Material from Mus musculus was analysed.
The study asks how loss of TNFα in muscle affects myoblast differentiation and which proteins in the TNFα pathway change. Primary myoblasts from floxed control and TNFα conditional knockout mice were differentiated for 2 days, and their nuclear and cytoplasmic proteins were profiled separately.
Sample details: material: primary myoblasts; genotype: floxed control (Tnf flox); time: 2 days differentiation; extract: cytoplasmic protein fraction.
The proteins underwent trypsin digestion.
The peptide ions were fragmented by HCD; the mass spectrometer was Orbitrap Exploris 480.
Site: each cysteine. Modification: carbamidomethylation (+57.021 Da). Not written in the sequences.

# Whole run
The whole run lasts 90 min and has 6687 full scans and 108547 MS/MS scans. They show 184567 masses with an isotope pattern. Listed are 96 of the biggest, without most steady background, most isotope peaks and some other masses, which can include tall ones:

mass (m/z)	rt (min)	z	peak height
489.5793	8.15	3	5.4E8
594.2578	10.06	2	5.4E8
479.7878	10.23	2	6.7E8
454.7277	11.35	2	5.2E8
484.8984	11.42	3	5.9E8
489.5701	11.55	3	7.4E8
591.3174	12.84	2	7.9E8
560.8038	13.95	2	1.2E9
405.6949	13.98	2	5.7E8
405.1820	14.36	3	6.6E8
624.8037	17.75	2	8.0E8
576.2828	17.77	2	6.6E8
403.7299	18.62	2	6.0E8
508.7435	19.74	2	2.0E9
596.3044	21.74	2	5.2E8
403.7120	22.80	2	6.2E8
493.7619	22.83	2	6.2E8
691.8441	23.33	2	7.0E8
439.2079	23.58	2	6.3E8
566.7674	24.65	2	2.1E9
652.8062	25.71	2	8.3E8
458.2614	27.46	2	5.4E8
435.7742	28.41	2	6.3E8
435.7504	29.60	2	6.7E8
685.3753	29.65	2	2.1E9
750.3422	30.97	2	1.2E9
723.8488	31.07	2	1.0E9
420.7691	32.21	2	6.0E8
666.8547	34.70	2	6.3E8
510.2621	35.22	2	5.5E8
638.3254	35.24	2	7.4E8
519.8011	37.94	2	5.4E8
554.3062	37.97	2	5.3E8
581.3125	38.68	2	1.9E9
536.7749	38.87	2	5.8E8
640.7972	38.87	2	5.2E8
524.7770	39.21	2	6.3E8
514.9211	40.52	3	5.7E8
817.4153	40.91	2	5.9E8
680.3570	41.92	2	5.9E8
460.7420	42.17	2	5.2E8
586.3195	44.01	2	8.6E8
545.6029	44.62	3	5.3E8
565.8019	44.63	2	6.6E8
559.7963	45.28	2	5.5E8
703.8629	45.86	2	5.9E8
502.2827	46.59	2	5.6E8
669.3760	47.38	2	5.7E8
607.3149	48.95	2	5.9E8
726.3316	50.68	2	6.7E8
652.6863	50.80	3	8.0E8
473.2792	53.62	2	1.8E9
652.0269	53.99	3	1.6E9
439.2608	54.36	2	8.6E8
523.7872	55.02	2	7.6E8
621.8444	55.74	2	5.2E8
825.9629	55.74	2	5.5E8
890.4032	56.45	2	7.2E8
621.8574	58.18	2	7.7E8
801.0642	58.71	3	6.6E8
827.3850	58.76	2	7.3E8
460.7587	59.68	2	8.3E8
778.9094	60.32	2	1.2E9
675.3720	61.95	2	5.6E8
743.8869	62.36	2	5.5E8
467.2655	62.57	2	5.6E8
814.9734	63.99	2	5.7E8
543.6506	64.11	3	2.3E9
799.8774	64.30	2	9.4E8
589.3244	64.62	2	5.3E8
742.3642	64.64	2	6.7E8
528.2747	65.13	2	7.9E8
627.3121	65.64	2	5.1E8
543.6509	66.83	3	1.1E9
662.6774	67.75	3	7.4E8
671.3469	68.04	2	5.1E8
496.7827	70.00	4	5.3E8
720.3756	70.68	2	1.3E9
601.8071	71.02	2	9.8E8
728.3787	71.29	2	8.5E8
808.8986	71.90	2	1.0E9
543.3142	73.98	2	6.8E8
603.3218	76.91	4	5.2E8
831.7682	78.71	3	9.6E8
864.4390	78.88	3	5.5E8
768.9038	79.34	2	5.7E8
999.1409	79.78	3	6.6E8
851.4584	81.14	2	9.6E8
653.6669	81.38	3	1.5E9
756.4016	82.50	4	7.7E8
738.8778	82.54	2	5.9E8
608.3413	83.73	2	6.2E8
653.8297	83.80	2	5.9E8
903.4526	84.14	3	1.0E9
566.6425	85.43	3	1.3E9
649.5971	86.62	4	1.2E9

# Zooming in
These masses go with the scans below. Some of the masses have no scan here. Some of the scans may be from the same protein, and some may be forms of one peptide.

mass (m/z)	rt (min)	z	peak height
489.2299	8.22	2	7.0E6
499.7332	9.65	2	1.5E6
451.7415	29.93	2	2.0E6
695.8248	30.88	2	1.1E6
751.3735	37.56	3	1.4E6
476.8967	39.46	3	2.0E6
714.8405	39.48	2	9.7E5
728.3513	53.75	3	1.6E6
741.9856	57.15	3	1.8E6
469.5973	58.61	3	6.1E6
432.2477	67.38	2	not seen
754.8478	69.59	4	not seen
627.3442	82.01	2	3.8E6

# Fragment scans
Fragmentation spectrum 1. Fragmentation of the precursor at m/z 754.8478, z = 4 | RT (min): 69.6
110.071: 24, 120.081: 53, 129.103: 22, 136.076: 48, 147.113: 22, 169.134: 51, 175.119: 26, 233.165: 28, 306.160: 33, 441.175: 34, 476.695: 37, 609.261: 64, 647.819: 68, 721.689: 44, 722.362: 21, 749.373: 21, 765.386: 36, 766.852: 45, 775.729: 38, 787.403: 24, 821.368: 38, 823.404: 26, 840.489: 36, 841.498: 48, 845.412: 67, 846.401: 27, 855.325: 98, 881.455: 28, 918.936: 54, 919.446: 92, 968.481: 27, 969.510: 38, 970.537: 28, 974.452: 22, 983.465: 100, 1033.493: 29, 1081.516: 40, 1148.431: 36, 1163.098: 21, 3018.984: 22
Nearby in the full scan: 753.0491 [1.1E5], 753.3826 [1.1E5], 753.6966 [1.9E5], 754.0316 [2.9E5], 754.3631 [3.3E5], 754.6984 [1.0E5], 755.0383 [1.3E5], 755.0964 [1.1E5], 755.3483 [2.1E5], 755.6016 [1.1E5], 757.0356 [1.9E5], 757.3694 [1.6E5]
Annotation: 147.113 (y1), 765.386 (y12²⁺), 845.412 (y13²⁺), 918.936 (y14²⁺), 983.465 (y15²⁺), 1081.516 (y17²⁺), 441.175 (b4), 609.261 (b6), 855.325 (b8), 476.695 (b9²⁺), 129.103 (y1-H2O), 974.452 (y15-H2O²⁺), 110.071 (imm. H), 120.081 (imm. F), 136.076 (imm. Y)
ID: SHTDPAMDPVEFCSEAFQRPYQYLK
Est. probability: 90%
From: E3 ubiquitin-protein ligase RNF213 (Rnf213, E9Q555)

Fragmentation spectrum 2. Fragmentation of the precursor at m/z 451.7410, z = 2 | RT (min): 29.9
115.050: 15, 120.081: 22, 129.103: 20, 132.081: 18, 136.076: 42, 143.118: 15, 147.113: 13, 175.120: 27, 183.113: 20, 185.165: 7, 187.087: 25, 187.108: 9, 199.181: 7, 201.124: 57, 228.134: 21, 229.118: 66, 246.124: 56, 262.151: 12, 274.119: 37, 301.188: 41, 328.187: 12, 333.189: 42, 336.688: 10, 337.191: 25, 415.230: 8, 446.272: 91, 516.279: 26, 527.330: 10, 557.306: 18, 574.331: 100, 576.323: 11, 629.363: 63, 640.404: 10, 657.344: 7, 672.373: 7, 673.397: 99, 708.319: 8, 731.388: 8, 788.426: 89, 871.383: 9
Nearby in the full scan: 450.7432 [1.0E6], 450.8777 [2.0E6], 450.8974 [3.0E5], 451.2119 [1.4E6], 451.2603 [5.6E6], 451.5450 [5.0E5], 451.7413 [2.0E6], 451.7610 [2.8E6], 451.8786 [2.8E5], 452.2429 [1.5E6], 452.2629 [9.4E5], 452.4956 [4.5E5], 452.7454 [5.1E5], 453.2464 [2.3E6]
Annotation: 147.113 (y1), 301.188 (y3), 415.230 (y4), 516.279 (y5), 629.363 (y6), 274.119 (b2), 129.103 (y1-H2O), 187.108 (y2-NH3), 246.124 (a2)
ID: SWLTNPGK
Est. probability: 99%
From: E3 ubiquitin-protein ligase RNF213 (Rnf213, E9Q555)

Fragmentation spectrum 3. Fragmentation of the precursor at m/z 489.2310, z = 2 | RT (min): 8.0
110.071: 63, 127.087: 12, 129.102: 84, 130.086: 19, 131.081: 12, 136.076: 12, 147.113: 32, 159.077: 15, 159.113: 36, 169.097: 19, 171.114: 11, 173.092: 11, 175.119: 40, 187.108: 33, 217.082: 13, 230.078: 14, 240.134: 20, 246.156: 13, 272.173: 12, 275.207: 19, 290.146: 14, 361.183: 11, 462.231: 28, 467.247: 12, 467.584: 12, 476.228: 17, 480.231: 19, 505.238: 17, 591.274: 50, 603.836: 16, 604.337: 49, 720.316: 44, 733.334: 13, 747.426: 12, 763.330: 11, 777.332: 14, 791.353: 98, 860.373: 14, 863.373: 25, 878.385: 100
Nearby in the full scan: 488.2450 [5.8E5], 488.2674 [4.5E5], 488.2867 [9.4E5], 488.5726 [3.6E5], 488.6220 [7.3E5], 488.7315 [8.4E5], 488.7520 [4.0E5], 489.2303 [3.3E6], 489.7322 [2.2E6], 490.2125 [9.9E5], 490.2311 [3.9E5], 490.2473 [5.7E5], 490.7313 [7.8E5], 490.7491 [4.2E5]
Annotation: 175.119 (y1), 290.146 (y2), 361.183 (y3), 462.231 (y4), 591.274 (y5), 720.316 (y6), 791.353 (y7), 878.385 (y8), 187.108 (b2), 860.373 (y8-H2O), 169.097 (b2-H2O), 240.134 (b3-H2O), 159.113 (a2), 131.081 (SA-CO internal), 159.077 (SA internal), 173.092 (TA internal)
ID: VSAEETADR
Est. probability: 99%
From: E3 ubiquitin-protein ligase RNF213 (Rnf213, E9Q555)

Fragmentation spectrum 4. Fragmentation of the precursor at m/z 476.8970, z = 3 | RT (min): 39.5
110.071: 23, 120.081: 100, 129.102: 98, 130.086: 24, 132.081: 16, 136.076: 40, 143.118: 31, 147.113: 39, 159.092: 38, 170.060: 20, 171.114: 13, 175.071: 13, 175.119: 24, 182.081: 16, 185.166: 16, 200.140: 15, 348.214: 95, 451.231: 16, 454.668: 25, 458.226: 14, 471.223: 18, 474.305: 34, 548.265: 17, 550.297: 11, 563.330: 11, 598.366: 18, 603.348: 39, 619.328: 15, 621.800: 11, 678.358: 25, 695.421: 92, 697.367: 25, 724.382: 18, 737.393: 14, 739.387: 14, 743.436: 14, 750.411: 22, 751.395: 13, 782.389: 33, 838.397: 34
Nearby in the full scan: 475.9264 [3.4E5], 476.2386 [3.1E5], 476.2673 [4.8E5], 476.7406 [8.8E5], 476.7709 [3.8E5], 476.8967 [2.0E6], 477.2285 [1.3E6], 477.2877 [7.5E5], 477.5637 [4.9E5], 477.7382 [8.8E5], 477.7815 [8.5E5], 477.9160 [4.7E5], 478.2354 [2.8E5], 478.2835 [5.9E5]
Annotation: 147.113 (y1), 548.265 (y9²⁺), 621.800 (y10²⁺), 471.223 (b3), 129.102 (y1-H2O), 130.086 (y1-NH3), 110.071 (imm. H), 120.081 (imm. F), 159.092 (imm. W)
ID: WFHDHSDMLLK
Est. probability: 90%
From: E3 ubiquitin-protein ligase RNF213 (Rnf213, E9Q555)

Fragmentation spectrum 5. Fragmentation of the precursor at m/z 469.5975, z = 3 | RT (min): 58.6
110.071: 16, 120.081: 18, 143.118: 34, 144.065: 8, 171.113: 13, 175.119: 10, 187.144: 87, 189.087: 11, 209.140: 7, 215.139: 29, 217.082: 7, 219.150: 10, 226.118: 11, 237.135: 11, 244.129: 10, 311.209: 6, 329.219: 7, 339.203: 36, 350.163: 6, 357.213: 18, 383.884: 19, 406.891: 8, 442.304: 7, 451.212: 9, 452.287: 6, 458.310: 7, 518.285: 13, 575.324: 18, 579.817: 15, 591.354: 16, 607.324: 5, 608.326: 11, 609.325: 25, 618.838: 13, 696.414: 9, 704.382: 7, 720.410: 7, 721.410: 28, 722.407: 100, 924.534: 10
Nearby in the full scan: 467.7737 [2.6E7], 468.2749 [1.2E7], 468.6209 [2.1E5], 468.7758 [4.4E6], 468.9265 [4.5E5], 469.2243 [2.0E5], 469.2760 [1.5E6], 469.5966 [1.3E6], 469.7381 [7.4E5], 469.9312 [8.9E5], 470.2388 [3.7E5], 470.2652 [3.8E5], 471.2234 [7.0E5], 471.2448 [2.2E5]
Annotation: 175.119 (y1), 458.310 (y4), 696.414 (y6), 924.534 (y8), 575.324 (y10²⁺), 383.884 (y10³⁺), 618.838 (y11²⁺), 171.113 (b2), 518.285 (y9-NH3²⁺), 608.326 (b12-NH3²⁺), 143.118 (a2), 110.071 (imm. H)
ID: GLSPQDITHAVLR
Est. probability: 99%
From: E3 ubiquitin-protein ligase RNF213 (Rnf213, E9Q555)

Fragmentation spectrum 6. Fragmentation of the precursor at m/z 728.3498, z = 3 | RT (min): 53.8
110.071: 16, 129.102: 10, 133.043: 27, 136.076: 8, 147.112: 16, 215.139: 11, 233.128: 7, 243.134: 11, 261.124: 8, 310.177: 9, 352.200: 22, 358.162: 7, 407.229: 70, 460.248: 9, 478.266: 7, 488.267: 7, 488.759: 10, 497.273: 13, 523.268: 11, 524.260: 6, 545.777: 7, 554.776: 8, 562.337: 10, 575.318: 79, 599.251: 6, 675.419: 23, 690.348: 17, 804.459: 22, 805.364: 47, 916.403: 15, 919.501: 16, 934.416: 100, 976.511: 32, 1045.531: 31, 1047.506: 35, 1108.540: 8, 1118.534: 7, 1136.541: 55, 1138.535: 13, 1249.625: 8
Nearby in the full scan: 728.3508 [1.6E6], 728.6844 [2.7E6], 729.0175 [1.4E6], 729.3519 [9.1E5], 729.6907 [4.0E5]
Annotation: 147.112 (y1), 310.177 (y2), 407.229 (y3), 478.266 (y4), 575.318 (y5), 690.348 (y6), 934.416 (y8), 1047.506 (y9), 215.139 (b2), 352.200 (b3), 562.337 (b5), 675.419 (b6), 804.459 (b7), 460.248 (b8²⁺), 976.511 (b9), 488.759 (b9²⁺), 1136.541 (b10), 1249.625 (b11), 129.102 (y1-H2O), 916.403 (y8-H2O), 1118.534 (b10-H2O), 1108.540 (a10), 233.128 (PY-CO internal), 243.134 (LE internal), 261.124 (PY internal), 358.162 (LED internal), 110.071 (imm. H), 133.043 (imm. C(cam)), 136.076 (imm. Y)
ID: TLHPLLEDGCIEDDPAPYK
Est. probability: 99%
From: E3 ubiquitin-protein ligase RNF213 (Rnf213, E9Q555)

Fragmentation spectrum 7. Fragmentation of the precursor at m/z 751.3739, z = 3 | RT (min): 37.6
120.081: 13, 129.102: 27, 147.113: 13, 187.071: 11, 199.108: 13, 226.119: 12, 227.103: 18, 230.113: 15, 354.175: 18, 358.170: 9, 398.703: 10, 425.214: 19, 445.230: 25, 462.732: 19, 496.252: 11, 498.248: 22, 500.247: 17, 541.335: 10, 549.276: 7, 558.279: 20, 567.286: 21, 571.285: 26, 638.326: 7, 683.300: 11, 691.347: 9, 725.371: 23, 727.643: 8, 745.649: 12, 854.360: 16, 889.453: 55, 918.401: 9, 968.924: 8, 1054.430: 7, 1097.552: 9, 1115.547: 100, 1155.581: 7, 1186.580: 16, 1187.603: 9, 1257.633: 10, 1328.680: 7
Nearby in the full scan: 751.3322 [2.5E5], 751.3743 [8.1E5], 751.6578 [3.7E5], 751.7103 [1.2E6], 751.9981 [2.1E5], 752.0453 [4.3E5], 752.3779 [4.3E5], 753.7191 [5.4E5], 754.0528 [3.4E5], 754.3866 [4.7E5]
Annotation: 691.347 (y6), 889.453 (y8), 445.230 (y8²⁺), 1115.547 (y10), 558.279 (y10²⁺), 1186.580 (y11), 1257.633 (y12), 230.113 (b2), 358.170 (b3), 500.247 (b5), 571.285 (b6), 1097.552 (y10-H2O), 549.276 (y10-H2O²⁺), 199.108 (PT internal), 226.119 (PQ internal), 227.103 (PE internal), 354.175 (PQQ internal), 425.214 (APQQ internal), 496.252 (PQQAA internal), 567.286 (PQQAAA internal), 120.081 (imm. F)
ID: TQQAAAPQQAAAPEPTSAFNPR
Est. probability: 90%
From: E3 ubiquitin-protein ligase RNF213 (Rnf213, E9Q555)

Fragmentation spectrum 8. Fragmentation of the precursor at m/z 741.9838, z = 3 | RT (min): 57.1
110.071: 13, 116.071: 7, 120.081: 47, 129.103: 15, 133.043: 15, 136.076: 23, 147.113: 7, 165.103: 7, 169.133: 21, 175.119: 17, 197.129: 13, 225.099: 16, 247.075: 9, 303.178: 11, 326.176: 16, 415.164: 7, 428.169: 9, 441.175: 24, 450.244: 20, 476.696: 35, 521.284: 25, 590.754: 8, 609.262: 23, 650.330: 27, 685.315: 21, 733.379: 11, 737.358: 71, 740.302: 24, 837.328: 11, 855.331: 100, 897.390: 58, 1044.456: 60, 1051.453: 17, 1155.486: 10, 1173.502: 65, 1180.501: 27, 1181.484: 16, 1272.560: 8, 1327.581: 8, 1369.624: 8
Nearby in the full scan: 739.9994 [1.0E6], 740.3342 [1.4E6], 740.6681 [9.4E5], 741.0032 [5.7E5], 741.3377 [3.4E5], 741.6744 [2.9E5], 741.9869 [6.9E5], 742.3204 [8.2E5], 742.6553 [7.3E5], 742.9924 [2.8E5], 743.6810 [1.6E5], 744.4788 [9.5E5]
Relative to scan 1, this peptide measures about 792.43 Da lighter. The peaks in common include that scan's b4, b6, b8 and b9²⁺. Shifted by that mass, divided by the ion's charge: scan 1's y17²⁺ to 685.315 (y11²⁺ here).
Annotation: 175.119 (y1), 303.178 (y2), 450.244 (y3), 521.284 (y4), 650.330 (y5), 737.358 (y6), 897.390 (y7), 1044.456 (y8), 1173.502 (y9), 1272.560 (y10), 1369.624 (y11), 685.315 (y11²⁺), 225.099 (b2), 441.175 (b4), 609.262 (b6), 740.302 (b7), 855.331 (b8), 428.169 (b8²⁺), 476.696 (b9²⁺), 1051.453 (b10), 1180.501 (b11), 590.754 (b11²⁺), 1155.486 (y9-H2O), 837.328 (b8-H2O), 169.133 (PV-CO internal), 197.129 (PV internal), 247.075 (MD internal), 415.164 (DPAM internal), 110.071 (imm. H), 120.081 (imm. F), 133.043 (imm. C(cam))
ID: SHTDPAMDPVEFCSEAFQR
Est. probability: 99%
From: E3 ubiquitin-protein ligase RNF213 (Rnf213, E9Q555)

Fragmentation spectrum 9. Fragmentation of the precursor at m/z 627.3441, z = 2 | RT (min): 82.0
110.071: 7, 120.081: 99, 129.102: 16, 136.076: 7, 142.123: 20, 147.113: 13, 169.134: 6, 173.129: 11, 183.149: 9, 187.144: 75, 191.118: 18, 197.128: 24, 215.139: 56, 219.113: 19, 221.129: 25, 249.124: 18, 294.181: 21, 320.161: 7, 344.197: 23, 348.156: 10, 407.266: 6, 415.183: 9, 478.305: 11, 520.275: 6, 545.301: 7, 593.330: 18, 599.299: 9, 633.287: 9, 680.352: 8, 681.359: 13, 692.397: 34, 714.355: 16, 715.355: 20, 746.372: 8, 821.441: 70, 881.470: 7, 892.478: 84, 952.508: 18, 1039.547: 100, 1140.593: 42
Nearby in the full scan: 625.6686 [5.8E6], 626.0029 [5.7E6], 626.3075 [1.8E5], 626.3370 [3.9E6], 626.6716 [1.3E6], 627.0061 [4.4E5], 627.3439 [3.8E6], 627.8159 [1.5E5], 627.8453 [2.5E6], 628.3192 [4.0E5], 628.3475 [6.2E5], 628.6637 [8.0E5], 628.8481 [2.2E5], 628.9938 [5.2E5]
Annotation: 147.113 (y1), 294.181 (y2), 407.266 (y3), 478.305 (y4), 593.330 (y5), 692.397 (y6), 821.441 (y7), 892.478 (y8), 1039.547 (y9), 520.275 (y9²⁺), 1140.593 (y10), 215.139 (b2), 129.102 (y1-H2O), 197.128 (b2-H2O), 344.197 (b3-H2O), 187.144 (a2), 191.118 (FA-CO internal), 219.113 (FA internal), 221.129 (TF-CO internal), 249.124 (TF internal), 320.161 (TFA internal), 348.156 (FAE internal), 415.183 (AEVD internal), 120.081 (imm. F)
ID: ITFAEVDAIFK
Est. probability: 99%
From: E3 ubiquitin-protein ligase RNF213 (Rnf213, E9Q555)

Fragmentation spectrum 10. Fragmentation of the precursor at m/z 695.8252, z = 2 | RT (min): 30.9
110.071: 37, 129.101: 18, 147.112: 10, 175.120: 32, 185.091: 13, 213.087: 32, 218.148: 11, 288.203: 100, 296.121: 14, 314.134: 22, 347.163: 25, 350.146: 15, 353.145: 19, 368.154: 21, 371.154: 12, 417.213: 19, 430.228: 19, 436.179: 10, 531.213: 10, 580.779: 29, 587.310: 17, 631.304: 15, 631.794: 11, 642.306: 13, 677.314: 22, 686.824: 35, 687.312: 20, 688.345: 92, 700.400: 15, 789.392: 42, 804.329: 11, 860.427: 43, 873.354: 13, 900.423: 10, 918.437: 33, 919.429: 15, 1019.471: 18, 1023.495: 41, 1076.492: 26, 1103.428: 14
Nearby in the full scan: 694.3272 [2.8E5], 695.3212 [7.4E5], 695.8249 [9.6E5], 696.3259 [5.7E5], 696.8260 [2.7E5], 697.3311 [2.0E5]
Annotation: 175.120 (y1), 288.203 (y2), 587.310 (y5), 700.400 (y6), 860.427 (y7), 1023.495 (y8), 580.779 (y9²⁺), 631.304 (y10²⁺), 368.154 (b3), 531.213 (b4), 804.329 (b6), 1103.428 (b9), 213.087 (b2-H2O), 350.146 (b3-H2O), 873.354 (b7-H2O), 686.824 (p-H2O²⁺), 687.312 (p-NH3²⁺), 185.091 (SP internal), 110.071 (imm. H)
ID: ETHYCLSPDIR
Est. probability: 99%
From: E3 ubiquitin-protein ligase RNF213 (Rnf213, E9Q555)

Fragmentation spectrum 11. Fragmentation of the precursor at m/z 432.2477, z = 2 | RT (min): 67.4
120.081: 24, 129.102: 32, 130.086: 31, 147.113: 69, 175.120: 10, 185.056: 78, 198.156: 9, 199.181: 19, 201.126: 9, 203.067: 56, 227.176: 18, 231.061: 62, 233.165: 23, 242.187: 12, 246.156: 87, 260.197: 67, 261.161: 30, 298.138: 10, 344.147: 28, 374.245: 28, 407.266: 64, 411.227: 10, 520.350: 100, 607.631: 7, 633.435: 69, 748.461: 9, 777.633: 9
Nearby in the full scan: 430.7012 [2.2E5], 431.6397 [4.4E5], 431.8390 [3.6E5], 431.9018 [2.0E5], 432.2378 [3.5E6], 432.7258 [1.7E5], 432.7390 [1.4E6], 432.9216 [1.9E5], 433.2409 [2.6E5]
Annotation: 147.113 (y1), 260.197 (y2), 407.266 (y3), 520.350 (y4), 633.435 (y5), 748.461 (y6), 231.061 (b2), 344.147 (b3), 129.102 (y1-H2O), 130.086 (y1-NH3), 242.187 (y2-H2O), 203.067 (a2), 199.181 (LL-CO internal), 227.176 (LL internal), 233.165 (LF-CO internal), 261.161 (LF internal), 374.245 (LLF internal), 120.081 (imm. F)
ID: DDLLFLK
Est. probability: 99%
From: E3 ubiquitin-protein ligase RNF213 (Rnf213, E9Q555)

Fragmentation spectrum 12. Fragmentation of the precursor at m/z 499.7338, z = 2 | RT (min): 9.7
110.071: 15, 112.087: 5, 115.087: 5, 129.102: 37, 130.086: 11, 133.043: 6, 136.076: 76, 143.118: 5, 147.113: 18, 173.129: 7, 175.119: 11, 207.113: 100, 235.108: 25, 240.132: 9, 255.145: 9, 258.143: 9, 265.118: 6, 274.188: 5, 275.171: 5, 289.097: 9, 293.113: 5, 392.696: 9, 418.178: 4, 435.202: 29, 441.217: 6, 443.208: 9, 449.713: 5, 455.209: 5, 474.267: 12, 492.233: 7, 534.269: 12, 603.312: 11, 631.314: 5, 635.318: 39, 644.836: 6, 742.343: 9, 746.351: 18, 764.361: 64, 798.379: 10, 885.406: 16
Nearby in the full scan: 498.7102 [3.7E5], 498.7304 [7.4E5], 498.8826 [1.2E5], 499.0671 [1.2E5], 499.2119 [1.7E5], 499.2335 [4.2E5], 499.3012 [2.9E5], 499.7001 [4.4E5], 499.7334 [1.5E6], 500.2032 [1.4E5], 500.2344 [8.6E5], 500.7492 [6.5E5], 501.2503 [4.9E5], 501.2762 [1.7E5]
Annotation: 147.113 (y1), 275.171 (y2), 435.202 (y3), 534.269 (y4), 635.318 (y5), 764.361 (y6), 235.108 (b2), 129.102 (y1-H2O), 130.086 (y1-NH3), 258.143 (y2-NH3), 418.178 (y3-NH3), 746.351 (y6-H2O), 455.209 (y7-H2O²⁺), 207.113 (a2), 265.118 (YE-CO internal), 289.097 (CQ internal), 293.113 (YE internal), 133.043 (imm. C(cam)), 136.076 (imm. Y)
ID: AYETVCQK
Est. probability: 99%
From: E3 ubiquitin-protein ligase RNF213 (Rnf213, E9Q555)

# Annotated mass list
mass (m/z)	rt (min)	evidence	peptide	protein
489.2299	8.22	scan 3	VSAEETADR	Rnf213
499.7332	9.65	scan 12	AYETVCQK	Rnf213
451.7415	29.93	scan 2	SWLTNPGK	Rnf213
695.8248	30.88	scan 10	ETHYCLSPDIR	Rnf213
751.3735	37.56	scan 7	TQQAAAPQQAAAPEPTSAFNPR	Rnf213
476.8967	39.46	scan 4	WFHDHSDMLLK	Rnf213
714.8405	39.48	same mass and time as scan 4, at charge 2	WFHDHSDMLLK	Rnf213
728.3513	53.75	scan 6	TLHPLLEDGCIEDDPAPYK	Rnf213
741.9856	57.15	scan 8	SHTDPAMDPVEFCSEAFQR	Rnf213
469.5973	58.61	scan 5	GLSPQDITHAVLR	Rnf213
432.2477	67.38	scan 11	DDLLFLK	Rnf213
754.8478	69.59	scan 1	SHTDPAMDPVEFCSEAFQRPYQYLK	Rnf213
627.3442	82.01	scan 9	ITFAEVDAIFK	Rnf213

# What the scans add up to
- Scans 1, 2, 3, 4, 5, 6, 7, 8, 9, 10, 11 and 12: 12 peptides of E3 ubiquitin-protein ligase RNF213 (Rnf213, E9Q555). These scans cover residues 324-345, 1122-1128, 1184-1194, 1261-1271, 2109-2133, 2508-2516, 2611-2621, 2820-2838, 2899-2906, 2934-2946 and 3323-3330 of its 5148 residues.